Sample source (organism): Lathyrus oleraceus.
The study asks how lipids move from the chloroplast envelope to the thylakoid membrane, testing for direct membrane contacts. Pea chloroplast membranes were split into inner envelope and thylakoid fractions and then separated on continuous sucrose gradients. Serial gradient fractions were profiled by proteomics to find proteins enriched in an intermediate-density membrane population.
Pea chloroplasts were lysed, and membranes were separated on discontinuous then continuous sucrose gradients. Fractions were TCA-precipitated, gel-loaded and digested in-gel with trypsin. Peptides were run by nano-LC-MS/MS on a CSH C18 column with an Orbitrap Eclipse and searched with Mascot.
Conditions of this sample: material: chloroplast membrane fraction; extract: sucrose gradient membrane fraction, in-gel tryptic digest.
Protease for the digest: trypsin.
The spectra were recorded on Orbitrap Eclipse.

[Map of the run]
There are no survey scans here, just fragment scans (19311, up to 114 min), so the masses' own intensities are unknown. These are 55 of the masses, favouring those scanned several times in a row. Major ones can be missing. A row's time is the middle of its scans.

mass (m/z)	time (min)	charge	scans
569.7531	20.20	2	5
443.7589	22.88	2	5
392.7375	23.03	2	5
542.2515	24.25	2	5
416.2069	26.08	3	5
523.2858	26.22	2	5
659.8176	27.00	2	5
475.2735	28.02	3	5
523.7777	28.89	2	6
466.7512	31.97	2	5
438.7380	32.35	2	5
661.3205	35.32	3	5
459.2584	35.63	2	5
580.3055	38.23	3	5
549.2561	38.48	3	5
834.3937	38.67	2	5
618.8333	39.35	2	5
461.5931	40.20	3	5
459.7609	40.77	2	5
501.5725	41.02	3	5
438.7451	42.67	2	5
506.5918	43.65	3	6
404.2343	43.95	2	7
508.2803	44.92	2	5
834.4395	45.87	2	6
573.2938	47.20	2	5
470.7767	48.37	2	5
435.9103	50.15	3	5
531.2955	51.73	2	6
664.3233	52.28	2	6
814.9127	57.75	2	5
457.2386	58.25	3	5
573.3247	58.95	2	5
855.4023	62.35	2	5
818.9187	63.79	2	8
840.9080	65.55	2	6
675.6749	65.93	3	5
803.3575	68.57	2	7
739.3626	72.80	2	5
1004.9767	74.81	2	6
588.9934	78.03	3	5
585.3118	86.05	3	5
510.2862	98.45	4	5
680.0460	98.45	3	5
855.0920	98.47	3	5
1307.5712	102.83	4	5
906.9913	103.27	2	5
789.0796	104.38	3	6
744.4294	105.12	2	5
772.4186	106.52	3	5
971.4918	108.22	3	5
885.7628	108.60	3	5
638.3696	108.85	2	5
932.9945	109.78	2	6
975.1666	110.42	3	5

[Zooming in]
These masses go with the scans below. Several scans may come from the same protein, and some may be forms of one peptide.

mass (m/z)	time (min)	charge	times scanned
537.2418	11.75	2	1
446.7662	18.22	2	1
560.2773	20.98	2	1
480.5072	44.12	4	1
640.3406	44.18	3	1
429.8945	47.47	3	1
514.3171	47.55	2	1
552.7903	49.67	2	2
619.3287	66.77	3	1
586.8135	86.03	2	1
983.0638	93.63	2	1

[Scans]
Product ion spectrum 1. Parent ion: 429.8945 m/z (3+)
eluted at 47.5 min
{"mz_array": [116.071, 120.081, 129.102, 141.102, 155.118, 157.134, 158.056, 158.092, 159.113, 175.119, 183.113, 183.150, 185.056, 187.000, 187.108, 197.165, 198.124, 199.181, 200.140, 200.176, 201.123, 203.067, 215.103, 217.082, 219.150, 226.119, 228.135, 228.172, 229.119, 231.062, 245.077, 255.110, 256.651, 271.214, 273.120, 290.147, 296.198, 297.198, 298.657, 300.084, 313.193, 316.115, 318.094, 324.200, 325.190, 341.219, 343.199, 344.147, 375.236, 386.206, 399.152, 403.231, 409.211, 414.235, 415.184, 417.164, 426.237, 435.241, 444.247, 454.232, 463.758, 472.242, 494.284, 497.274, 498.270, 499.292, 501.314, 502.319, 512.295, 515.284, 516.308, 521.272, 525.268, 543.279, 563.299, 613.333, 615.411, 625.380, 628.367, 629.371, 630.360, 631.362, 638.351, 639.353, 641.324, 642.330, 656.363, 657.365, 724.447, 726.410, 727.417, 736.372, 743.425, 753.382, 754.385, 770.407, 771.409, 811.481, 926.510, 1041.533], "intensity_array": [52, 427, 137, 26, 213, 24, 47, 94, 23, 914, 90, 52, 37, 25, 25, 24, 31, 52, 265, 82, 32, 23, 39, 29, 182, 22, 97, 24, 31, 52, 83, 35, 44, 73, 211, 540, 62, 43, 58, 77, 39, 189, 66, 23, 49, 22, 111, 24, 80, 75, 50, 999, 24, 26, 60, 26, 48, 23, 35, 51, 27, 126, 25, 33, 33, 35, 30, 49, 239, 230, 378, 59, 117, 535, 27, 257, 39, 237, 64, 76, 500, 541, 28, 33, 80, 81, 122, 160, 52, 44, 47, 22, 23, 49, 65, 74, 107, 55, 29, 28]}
Sequences that fit: {"FVDDSVIHTVR": "high, 99%"}
Protein: rRNA methyltransferase YlbH (KIW84_011972, A0A9D5BGG0)
Matched peaks: imm(F) = 120.08, y1-NH3 = 158.09, y1 = 175.12, a2 = 219.15, y4²⁺ = 256.65, int DDS-H2O = 300.08, y5²⁺ = 313.19, int DDS = 318.09, y3 = 375.24, int VDDS = 417.16, y8²⁺ = 463.76, y4-H2O = 494.28, y4 = 512.30, y9²⁺ = 521.27, y5 = 625.38, y6 = 724.45, y7 = 811.48, y8 = 926.51, y9 = 1041.53
Probable second peptide in the scan: KVDEAINIIDR, charge 3, m/z 429.24; its peaks: b2 = 228.17, y2 = 290.15, b3 = 343.20, y3 = 403.23, b4 = 472.24, b5 = 543.28, y5 = 630.36, b6 = 656.36, b7 = 770.41

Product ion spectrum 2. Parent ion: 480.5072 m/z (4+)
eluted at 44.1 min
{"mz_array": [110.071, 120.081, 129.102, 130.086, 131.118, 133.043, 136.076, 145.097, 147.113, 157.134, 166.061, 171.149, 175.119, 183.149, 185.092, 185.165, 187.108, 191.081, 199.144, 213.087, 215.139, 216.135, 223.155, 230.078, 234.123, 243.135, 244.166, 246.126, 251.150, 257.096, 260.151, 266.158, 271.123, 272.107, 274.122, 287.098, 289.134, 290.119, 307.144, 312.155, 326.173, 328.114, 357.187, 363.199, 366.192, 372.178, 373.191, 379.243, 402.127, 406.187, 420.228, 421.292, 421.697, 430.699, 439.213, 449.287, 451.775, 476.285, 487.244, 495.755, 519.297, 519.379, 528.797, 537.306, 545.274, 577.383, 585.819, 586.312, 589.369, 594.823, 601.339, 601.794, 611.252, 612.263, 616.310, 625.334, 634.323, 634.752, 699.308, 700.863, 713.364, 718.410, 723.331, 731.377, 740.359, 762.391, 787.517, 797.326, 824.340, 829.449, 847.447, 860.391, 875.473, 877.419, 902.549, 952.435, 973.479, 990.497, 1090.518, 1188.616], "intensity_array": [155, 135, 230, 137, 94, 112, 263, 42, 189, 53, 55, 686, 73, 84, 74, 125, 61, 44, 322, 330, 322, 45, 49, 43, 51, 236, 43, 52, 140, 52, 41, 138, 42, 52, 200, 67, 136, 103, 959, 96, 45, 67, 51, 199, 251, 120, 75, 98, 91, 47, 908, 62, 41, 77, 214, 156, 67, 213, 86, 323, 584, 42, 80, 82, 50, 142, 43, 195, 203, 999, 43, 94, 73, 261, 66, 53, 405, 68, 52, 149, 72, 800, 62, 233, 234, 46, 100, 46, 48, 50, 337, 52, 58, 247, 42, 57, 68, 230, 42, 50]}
Sequences that fit: {"VVIHKPIDGNDPDVLC(+57.02)K": "high, 99%"}
Protein: 1-acyl-sn-glycerol-3-phosphate acyltransferase (KIW84_010589, A0A9D5BDU8)
Matched peaks: imm(H) = 110.07, y1-H2O = 129.10, y1-NH3 = 130.09, imm(C(cam)) = 133.04, y1 = 147.11, a2 = 171.15, int DP-CO = 185.09, b2 = 199.14, int DP = 213.09, int IH-CO = 223.16, int ND = 230.08, int LC(+57.02)-CO = 246.13, int IH = 251.15, y4²⁺ = 260.15, int LC(+57.02) = 274.12, int DGN = 287.10, y2-H2O = 289.13, y2-NH3 = 290.12, y2 = 307.14, int PDV = 312.16, int PID = 326.17, int DPD = 328.11, y6-H2O²⁺ = 357.19, y6²⁺ = 366.19, int VLC(+57.02) = 373.19, int IHK = 379.24, int DGND = 402.13, y3 = 420.23, a4 = 421.29, b4 = 449.29, b8²⁺ = 451.78, y4 = 519.30, b10-NH3²⁺ = 528.80, b10²⁺ = 537.31, b5 = 577.38, b11-H2O²⁺ = 585.82, b11-NH3²⁺ = 586.31, b11²⁺ = 594.82, int PIDGND = 612.26, y5-H2O = 616.31, y5 = 634.32, b13²⁺ = 700.86, y6-H2O = 713.36, y6 = 731.38, b7 = 787.52, b8 = 902.55
Probable second peptide in the scan: LEELLSTR, charge 2, m/z 480.77; its peaks: y1 = 175.12, b2 = 243.14, y3 = 363.20, b3 = 372.18, y4 = 476.29, y5 = 589.37, y6 = 718.41, y7 = 847.45

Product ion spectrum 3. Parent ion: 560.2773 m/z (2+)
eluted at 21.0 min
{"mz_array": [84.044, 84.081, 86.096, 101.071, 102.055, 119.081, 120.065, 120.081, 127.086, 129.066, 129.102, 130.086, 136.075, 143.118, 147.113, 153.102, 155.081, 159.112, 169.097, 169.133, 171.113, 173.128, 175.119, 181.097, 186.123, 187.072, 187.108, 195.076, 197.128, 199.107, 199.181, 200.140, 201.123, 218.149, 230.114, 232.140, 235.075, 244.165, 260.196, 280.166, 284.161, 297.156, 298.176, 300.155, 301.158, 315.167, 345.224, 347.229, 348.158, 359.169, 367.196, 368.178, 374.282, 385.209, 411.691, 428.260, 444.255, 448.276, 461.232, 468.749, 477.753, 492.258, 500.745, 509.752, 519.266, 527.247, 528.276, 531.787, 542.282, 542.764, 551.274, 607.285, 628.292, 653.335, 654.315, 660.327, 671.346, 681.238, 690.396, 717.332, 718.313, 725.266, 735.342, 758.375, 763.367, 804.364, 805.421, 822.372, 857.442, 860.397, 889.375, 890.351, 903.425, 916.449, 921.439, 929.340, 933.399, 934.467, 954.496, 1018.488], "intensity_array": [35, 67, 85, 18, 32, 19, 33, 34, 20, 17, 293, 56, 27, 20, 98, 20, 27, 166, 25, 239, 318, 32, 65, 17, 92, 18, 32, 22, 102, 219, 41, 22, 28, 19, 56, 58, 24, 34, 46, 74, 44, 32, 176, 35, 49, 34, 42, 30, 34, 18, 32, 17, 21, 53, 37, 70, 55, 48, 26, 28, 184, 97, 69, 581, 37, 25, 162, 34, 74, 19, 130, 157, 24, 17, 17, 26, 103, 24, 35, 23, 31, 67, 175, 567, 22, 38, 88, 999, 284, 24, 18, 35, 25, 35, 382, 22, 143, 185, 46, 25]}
Sequences that fit: {"TPVSQDM(+15.99)LGR": "high, 99%"}
Protein: Vacuolar proton pump subunit B (KIW84_066255, A0A9D4WFA1)
Matched peaks: imm(Q-NH3) = 84.04, imm(L/I) = 86.10, imm(Q) = 101.07, int VS-CO = 159.11, int VS-H2O = 169.10, int PV-CO = 169.13, a2 = 171.11, y1 = 175.12, b2-H2O = 181.10, int VS = 187.11, int PV = 197.13, b2 = 199.11, y2 = 232.14, b3-H2O = 280.17, int PVS = 284.16, int VSQ-H2O = 297.16, b3 = 298.18, int VSQ = 315.17, y3 = 345.22, y6-H2O²⁺ = 359.17, b4-H2O = 367.20, y6²⁺ = 368.18, b4 = 385.21, y7²⁺ = 411.69, y4-CH4SO = 428.26, y8²⁺ = 461.23, y9-CH4SO²⁺ = 477.75, y4 = 492.26, y9-H2O²⁺ = 500.75, y9²⁺ = 509.75, int PVSQD = 527.25, parent-CH4SO²⁺ = 528.28, parent-H2O²⁺ = 551.27, y5 = 607.29, b6 = 628.29, y6-CH4SO = 671.35, y6-H2O = 717.33, y6-NH3 = 718.31, y6 = 735.34, y7-CH4SO = 758.38, y7-H2O = 804.36, y7 = 822.37, y8-CH4SO = 857.44, y8-H2O = 903.43, y8 = 921.44, y9-CH4SO = 954.50, y9 = 1018.49

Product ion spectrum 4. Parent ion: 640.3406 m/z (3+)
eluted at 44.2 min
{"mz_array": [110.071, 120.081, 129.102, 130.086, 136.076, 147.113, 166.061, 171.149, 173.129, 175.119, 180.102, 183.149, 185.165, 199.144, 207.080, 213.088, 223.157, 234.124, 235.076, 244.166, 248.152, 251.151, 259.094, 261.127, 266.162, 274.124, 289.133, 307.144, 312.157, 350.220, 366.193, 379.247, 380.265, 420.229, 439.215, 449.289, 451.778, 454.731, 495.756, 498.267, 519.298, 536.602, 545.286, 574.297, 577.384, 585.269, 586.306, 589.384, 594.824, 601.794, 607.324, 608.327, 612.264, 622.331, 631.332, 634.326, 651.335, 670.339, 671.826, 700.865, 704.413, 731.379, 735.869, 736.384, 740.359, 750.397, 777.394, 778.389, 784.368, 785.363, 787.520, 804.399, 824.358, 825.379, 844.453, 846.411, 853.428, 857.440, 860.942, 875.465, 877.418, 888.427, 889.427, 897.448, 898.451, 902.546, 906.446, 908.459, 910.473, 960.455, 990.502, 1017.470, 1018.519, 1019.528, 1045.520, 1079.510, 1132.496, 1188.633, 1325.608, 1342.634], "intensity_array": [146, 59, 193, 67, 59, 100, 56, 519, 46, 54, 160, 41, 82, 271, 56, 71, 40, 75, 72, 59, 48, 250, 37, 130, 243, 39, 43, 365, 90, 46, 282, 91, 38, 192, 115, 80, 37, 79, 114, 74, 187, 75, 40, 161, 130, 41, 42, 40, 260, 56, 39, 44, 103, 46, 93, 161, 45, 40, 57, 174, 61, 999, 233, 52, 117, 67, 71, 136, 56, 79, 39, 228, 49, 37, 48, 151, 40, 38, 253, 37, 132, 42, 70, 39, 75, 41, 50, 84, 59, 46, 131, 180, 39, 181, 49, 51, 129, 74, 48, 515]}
Same neutral mass as scan 2, at another charge and at about the same time. Shared peaks include scan 2's b13²⁺, y1, y2, y3, y4, y5, y6 and y6²⁺.
Sequences that fit: {"VVIHKPIDGNDPDVLC(+57.02)K": "high, 99%"}
Protein: 1-acyl-sn-glycerol-3-phosphate acyltransferase (KIW84_010589, A0A9D5BDU8)
Matched peaks: imm(H) = 110.07, y1-H2O = 129.10, y1-NH3 = 130.09, y1 = 147.11, a2 = 171.15, b2 = 199.14, int DP = 213.09, int IH-CO = 223.16, int IH = 251.15, int HK = 266.16, int LC(+57.02) = 274.12, y2-H2O = 289.13, y2 = 307.14, int PDV = 312.16, int VIH = 350.22, y6²⁺ = 366.19, int IHK = 379.25, y3 = 420.23, b4 = 449.29, b8²⁺ = 451.78, y4 = 519.30, y14³⁺ = 536.60, y15³⁺ = 574.30, b5 = 577.38, int PDVLC(+57.02) = 585.27, b11-NH3²⁺ = 586.31, b11²⁺ = 594.82, int PIDGND = 612.26, y5 = 634.33, y12²⁺ = 671.83, b13²⁺ = 700.87, y6 = 731.38, y13²⁺ = 735.87, b14²⁺ = 750.40, b7 = 787.52, y14²⁺ = 804.40, y7 = 846.41, y15²⁺ = 860.94, b8 = 902.55, y16²⁺ = 910.47, y8 = 960.46, y9 = 1017.47, y10 = 1132.50, b11 = 1188.63, y12-NH3 = 1325.61, y12 = 1342.63

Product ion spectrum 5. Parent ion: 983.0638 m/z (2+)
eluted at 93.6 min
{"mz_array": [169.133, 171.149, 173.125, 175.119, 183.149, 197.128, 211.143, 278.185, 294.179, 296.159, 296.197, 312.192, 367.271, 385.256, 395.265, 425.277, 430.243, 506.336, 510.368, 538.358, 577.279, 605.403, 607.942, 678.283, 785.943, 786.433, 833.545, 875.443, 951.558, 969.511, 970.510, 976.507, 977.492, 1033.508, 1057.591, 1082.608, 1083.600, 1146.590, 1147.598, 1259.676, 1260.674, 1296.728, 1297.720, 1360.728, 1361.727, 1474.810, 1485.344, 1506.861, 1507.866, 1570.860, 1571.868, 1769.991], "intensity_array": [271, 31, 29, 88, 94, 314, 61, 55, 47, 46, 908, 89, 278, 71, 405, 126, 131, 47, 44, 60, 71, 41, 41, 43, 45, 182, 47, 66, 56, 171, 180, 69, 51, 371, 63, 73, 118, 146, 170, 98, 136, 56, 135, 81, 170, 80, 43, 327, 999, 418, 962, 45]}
Sequences that fit: {"VPVVPITLIGTGQIM(+15.99)PTGR": "high, 99%"}
Protein: 1-acyl-sn-glycerol-3-phosphate acyltransferase (KIW84_010589, A0A9D5BDU8)
Matched peaks: a2 = 169.13, y1 = 175.12, int PI-CO = 183.15, b2 = 197.13, int PI = 211.14, b3-H2O = 278.19, int PIT-H2O = 294.18, b3 = 296.20, int PIT = 312.19, a4 = 367.27, b4 = 395.27, int PITL = 425.28, y4 = 430.24, int PVVPI = 506.34, int PITLI = 538.36, y5 = 577.28, b6 = 605.40, y15²⁺ = 785.94, y8 = 875.44, y10-CH4SO = 969.51, y10-CH4SO+i = 970.51, y10 = 1033.51, y11 = 1146.59, y11+i = 1147.60, y12 = 1259.68, y12+i = 1260.67, y13-CH4SO = 1296.73, y13 = 1360.73, y15-CH4SO = 1506.86, y15 = 1570.86

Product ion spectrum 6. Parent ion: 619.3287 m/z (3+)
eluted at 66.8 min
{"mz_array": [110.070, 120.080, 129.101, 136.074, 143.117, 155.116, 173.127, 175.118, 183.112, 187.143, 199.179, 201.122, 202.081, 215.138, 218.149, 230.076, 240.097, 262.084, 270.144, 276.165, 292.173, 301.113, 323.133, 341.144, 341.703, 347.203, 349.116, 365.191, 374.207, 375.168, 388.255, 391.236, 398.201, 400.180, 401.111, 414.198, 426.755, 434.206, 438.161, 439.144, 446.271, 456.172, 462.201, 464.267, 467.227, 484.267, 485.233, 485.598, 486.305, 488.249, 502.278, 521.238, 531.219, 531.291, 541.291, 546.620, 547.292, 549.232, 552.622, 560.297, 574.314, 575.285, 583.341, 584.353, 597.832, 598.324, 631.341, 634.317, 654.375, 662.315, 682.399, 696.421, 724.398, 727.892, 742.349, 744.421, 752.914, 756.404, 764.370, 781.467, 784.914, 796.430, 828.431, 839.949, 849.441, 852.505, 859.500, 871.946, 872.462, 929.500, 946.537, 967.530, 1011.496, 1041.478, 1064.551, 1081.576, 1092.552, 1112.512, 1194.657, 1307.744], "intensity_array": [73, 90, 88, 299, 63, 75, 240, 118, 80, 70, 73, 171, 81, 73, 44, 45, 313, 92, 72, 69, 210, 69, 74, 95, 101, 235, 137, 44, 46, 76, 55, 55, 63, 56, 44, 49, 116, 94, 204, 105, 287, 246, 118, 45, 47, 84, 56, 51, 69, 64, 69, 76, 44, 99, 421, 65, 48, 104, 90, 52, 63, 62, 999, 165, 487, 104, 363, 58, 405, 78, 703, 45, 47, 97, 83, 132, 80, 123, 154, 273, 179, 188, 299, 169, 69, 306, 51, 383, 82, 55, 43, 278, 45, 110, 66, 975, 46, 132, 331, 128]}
Sequences that fit: {"ISSGGM(+15.99)LINDAVVHVATR": "high, 99%"}
Protein: Aldehyde dehydrogenase (KIW84_071226, A0A9D4ZSW1)
Matched peaks: imm(H) = 110.07, a2 = 173.13, y1 = 175.12, b2-H2O = 183.11, b2 = 201.12, int SGG = 202.08, int ND = 230.08, int GGM(+15.99) = 262.08, b3-H2O = 270.14, y2 = 276.17, int NDA = 301.11, y6²⁺ = 341.70, y3 = 347.20, int SGGM(+15.99) = 349.12, int M(+15.99)LI = 374.21, int GGM(+15.99)L = 375.17, y7²⁺ = 391.24, int NDAV = 400.18, int INDA = 414.20, y8²⁺ = 426.76, y4 = 446.27, y9²⁺ = 484.27, b6-CH4SO = 485.23, int M(+15.99)LIN = 488.25, a6 = 521.24, b6-H2O = 531.22, y10²⁺ = 541.29, b6 = 549.23, y16³⁺ = 552.62, y11²⁺ = 597.83, y12²⁺ = 654.38, b7 = 662.32, y6 = 682.40, y14-CH4SO²⁺ = 724.40, y13²⁺ = 727.89, y15-CH4SO²⁺ = 752.91, y14²⁺ = 756.40, y7 = 781.47, y15²⁺ = 784.91, y16-CH4SO²⁺ = 796.43, y16²⁺ = 828.43, y17-CH4SO²⁺ = 839.95, y8 = 852.51, y17²⁺ = 871.95, y9 = 967.53, y10-NH3 = 1064.55, y10 = 1081.58, y11 = 1194.66, y12 = 1307.74

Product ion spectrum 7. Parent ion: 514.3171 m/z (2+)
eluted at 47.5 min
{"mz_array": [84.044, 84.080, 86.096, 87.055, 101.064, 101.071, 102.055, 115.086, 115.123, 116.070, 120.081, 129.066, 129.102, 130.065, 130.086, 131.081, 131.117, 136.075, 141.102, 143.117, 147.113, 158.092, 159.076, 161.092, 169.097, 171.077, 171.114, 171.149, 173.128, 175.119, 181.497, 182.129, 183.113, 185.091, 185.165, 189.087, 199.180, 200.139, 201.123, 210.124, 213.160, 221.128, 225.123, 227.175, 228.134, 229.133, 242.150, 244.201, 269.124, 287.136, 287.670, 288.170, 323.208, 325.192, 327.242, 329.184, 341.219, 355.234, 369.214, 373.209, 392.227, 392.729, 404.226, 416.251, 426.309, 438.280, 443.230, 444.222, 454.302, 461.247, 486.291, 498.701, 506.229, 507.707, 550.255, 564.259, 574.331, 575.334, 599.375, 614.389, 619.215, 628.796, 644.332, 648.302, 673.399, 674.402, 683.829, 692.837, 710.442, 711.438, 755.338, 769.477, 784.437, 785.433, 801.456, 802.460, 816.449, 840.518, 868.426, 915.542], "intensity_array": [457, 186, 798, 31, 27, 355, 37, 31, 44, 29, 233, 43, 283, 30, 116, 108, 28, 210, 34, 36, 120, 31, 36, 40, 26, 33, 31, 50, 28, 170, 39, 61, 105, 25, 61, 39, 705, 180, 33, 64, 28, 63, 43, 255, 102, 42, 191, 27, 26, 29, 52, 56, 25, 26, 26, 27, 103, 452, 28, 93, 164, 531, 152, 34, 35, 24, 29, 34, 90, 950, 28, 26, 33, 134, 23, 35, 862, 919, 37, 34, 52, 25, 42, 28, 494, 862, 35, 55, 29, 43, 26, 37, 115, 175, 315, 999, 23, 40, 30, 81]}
Sequences that fit: {"LLQVIGGTAR": "high, 99%"}
Protein: rRNA methyltransferase YlbH (KIW84_011972, A0A9D5BGG0)
Matched peaks: imm(Q-NH3) = 84.04, imm(L/I) = 86.10, imm(Q) = 101.07, y1-NH3 = 158.09, y1 = 175.12, a2 = 199.18, b2 = 227.18, int IGG = 228.13, y2-NH3 = 229.13, int GGTA = 287.14, y6²⁺ = 287.67, a3 = 327.24, int IGGT = 329.18, int LQV = 341.22, b3 = 355.23, y8-H2O²⁺ = 392.23, y4 = 404.23, a4 = 426.31, y5-NH3 = 444.22, b4 = 454.30, y5 = 461.25, y6 = 574.33, y7 = 673.40, y8-NH3 = 784.44, y8 = 801.46

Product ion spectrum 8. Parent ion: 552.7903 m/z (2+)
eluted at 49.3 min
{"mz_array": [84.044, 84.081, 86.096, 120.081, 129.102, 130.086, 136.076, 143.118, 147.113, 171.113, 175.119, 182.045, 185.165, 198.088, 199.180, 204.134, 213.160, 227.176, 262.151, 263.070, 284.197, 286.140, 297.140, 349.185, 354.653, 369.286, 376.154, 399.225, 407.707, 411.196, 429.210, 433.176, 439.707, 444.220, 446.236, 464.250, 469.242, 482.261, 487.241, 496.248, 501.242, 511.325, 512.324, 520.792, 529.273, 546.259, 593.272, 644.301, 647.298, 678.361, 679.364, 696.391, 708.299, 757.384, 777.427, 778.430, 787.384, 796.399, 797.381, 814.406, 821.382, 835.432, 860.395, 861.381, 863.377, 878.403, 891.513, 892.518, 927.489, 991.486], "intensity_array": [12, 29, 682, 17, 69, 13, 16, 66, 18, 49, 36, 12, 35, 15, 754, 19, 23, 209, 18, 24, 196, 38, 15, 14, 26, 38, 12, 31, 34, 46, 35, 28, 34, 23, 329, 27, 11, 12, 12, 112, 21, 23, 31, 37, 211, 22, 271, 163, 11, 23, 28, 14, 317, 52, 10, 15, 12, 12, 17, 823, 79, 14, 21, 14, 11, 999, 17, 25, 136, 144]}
Sequences that fit: {"ILGLDM(+15.99)PSSR": "high, 99%"}
Protein: Sodium/metabolite cotransporter bass1 (KIW84_010044, A0A9D5B987)
Matched peaks: imm(L/I) = 86.10, int LG-CO = 143.12, int LG = 171.11, y1 = 175.12, a2 = 199.18, b2 = 227.18, y2 = 262.15, int DM(+15.99) = 263.07, b3 = 284.20, int GLD = 286.14, y5²⁺ = 297.14, y3 = 349.19, y6²⁺ = 354.65, int LDM(+15.99) = 376.15, int LGLD = 399.23, y8-CH4SO²⁺ = 407.71, y7²⁺ = 411.20, y4-NH3 = 429.21, int GLDM(+15.99) = 433.18, y8²⁺ = 439.71, y4 = 446.24, y9-CH4SO²⁺ = 464.25, y9-H2O²⁺ = 487.24, y9²⁺ = 496.25, parent-CH4SO²⁺ = 520.79, y5-CH4SO = 529.27, y5 = 593.27, y6-CH4SO = 644.30, y6 = 708.30, y7-CH4SO = 757.38, y8-CH4SO = 814.41, y7 = 821.38, y8-H2O = 860.40, y8-NH3 = 861.38, y8 = 878.40, y9-CH4SO = 927.49, y9 = 991.49

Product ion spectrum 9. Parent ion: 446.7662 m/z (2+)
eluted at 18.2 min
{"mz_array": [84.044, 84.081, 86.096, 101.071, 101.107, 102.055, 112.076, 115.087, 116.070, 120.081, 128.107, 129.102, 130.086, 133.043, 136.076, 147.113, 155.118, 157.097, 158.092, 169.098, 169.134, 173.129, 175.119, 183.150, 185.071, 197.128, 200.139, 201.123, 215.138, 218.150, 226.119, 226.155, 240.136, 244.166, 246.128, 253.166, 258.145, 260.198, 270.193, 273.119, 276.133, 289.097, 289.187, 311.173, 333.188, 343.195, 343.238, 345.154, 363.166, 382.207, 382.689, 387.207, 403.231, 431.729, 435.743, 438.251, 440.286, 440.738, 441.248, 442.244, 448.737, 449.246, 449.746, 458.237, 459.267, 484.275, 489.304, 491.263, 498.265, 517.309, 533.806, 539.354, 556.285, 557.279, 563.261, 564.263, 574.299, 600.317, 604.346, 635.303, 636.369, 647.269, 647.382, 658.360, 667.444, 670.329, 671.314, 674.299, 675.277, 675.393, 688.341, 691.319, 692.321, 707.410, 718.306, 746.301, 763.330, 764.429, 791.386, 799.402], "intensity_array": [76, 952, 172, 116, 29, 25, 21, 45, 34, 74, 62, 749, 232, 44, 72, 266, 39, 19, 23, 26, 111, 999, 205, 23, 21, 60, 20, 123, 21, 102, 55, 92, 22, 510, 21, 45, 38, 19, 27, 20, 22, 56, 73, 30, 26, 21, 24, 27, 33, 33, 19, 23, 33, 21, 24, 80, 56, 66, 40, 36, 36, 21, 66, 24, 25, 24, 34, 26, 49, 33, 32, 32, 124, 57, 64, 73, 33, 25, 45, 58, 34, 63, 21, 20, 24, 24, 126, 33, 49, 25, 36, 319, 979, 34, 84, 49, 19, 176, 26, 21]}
Sequences that fit: {"KGAFSIAAK": "high, 99%"}
Protein: 1-acyl-sn-glycerol-3-phosphate acyltransferase (KIW84_010589, A0A9D5BDU8)
Matched peaks: imm(K-NH3) = 84.08, imm(L/I) = 86.10, a1 = 101.11, imm(F) = 120.08, y1-H2O = 129.10, y1-NH3 = 130.09, y1 = 147.11, b2-NH3 = 169.10, y2-H2O = 200.14, y2-NH3 = 201.12, y2 = 218.15, b3-NH3 = 240.14, y3 = 289.19, b4-NH3 = 387.21, parent-NH3²⁺ = 438.25, y5 = 489.30, b5 = 491.26, b6 = 604.35, y6 = 636.37, b7-NH3 = 658.36, y7 = 707.41, y8 = 764.43
Probable second peptide in the scan: TVGAC(+57.02)LDR, charge 2, m/z 446.22; its peaks: y1 = 175.12, b3 = 258.15, y3 = 403.23, y4 = 563.26, y6 = 691.32

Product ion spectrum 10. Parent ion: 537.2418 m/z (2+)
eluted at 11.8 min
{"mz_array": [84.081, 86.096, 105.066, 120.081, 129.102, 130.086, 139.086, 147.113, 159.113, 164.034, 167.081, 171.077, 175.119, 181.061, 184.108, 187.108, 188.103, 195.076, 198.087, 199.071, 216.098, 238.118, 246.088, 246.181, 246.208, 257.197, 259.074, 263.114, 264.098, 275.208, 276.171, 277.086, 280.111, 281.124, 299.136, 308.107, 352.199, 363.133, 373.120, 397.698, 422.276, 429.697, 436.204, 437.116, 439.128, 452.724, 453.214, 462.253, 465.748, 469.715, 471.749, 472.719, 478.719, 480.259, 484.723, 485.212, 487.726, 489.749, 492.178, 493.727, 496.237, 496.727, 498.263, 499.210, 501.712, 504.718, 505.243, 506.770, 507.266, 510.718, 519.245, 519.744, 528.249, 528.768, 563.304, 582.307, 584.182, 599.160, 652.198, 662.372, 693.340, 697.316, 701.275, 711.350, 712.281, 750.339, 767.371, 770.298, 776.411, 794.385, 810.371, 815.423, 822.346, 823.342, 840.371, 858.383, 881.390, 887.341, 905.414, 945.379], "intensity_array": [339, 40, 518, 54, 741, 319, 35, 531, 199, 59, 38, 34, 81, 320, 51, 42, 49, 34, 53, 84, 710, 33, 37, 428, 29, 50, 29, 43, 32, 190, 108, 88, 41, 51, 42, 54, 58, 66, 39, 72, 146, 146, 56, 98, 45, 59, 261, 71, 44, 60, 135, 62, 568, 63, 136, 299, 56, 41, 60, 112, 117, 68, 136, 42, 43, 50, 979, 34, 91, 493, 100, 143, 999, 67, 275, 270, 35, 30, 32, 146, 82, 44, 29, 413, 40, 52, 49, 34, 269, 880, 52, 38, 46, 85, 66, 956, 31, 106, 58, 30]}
Sequences that fit: {"SQM(+15.99)EC(+57.02)FKK": "high, 99%"}
Protein: 1-acyl-sn-glycerol-3-phosphate acyltransferase (KIW84_010589, A0A9D5BDU8)
Matched peaks: imm(K-NH3) = 84.08, imm(F) = 120.08, y1-H2O = 129.10, y1-NH3 = 130.09, y1 = 147.11, a2 = 188.10, b2-H2O = 198.09, b2-NH3 = 199.07, b2 = 216.10, y2-H2O = 257.20, y2 = 275.21, b3-CH4SO = 299.14, b3 = 363.13, y6-CH4SO²⁺ = 397.70, y3 = 422.28, y6²⁺ = 429.70, int C(+57.02)FK = 436.20, int M(+15.99)EC(+57.02) = 437.12, y7-H2O²⁺ = 484.72, y7-NH3²⁺ = 485.21, b4 = 492.18, y7²⁺ = 493.73, parent-CH4SO²⁺ = 505.24, y4 = 582.31, int M(+15.99)EC(+57.02)F = 584.18, y5-H2O = 693.34, y5 = 711.35, y6-CH4SO = 794.39, y6-H2O = 840.37, y6 = 858.38

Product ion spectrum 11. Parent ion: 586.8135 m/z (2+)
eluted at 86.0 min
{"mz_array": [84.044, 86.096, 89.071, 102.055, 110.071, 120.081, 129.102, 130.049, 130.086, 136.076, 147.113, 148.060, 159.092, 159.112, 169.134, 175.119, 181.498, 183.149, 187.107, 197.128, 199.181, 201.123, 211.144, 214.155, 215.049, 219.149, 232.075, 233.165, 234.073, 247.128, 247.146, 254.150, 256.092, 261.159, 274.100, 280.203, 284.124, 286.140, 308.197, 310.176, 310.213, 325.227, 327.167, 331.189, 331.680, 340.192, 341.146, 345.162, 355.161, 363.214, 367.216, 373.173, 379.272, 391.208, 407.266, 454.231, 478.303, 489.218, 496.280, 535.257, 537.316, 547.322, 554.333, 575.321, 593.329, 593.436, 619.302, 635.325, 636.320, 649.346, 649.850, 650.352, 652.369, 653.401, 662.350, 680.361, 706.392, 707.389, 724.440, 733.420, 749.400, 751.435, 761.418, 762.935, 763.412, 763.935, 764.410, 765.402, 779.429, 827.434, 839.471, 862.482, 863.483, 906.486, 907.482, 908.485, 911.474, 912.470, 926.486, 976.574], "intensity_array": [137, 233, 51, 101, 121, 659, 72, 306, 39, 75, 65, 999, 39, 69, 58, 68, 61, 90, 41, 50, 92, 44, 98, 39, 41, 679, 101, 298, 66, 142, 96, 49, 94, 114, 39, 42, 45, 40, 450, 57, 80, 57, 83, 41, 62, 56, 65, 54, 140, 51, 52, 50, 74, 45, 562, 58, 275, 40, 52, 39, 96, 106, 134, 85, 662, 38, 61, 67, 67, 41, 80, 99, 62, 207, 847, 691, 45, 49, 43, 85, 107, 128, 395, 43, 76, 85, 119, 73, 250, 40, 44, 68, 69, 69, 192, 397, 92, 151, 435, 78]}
Sequences that fit: {"FVPPIVADSVE": "high, 99%"}
Protein: Glutamyl-tRNA(Gln) amidotransferase subunit A, chloroplastic/mitochondrial (GATA, A0A9D4WUS3)
Matched peaks: imm(E-H2O) = 84.04, imm(L/I) = 86.10, imm(E) = 102.06, imm(F) = 120.08, y1-H2O = 130.05, y1 = 148.06, a2 = 219.15, y2 = 247.13, b2 = 247.15, int VAD = 286.14, int PPI = 308.20, int PIV = 310.21, int VADS = 373.17, int VPPI = 407.27, int PPIVA = 478.30, int PIVAD = 496.28, b5 = 554.33, int PPIVAD = 593.33, y6 = 619.30, b6 = 653.40, b7 = 724.44, b8 = 839.47, b9-H2O = 908.49, b9 = 926.49

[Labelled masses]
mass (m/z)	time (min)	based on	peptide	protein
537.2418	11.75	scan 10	SQM(+15.99)EC(+57.02)FKK	1-acyl-sn-glycerol-3-phosphate acyltransferase (A0A9D5BDU8)
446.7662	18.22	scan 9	KGAFSIAAK	1-acyl-sn-glycerol-3-phosphate acyltransferase (A0A9D5BDU8)
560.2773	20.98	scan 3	TPVSQDM(+15.99)LGR	Vacuolar proton pump subunit B (A0A9D4WFA1)
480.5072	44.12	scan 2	VVIHKPIDGNDPDVLC(+57.02)K	1-acyl-sn-glycerol-3-phosphate acyltransferase (A0A9D5BDU8)
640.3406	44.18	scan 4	VVIHKPIDGNDPDVLC(+57.02)K	1-acyl-sn-glycerol-3-phosphate acyltransferase (A0A9D5BDU8)
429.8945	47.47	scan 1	FVDDSVIHTVR	rRNA methyltransferase YlbH (A0A9D5BGG0)
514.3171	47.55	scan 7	LLQVIGGTAR	rRNA methyltransferase YlbH (A0A9D5BGG0)
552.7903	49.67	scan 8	ILGLDM(+15.99)PSSR	Sodium/metabolite cotransporter bass1 (A0A9D5B987)
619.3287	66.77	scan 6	ISSGGM(+15.99)LINDAVVHVATR	Aldehyde dehydrogenase (A0A9D4ZSW1)
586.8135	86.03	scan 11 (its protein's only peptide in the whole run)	FVPPIVADSVE	GATA (rests on one peptide)
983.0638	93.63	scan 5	VPVVPITLIGTGQIM(+15.99)PTGR	1-acyl-sn-glycerol-3-phosphate acyltransferase (A0A9D5BDU8)

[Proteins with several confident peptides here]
- Scans 1 and 7: 2 peptides of rRNA methyltransferase YlbH (KIW84_011972, A0A9D5BGG0). These scans cover residues 191-200 and 287-297 of its 399 residues.
- Scans 2, 4, 5, 9 and 10: 4 peptides of 1-acyl-sn-glycerol-3-phosphate acyltransferase (KIW84_010589, A0A9D5BDU8). These scans cover residues 211-218, 248-256, 259-277 and 288-304 of its 317 residues.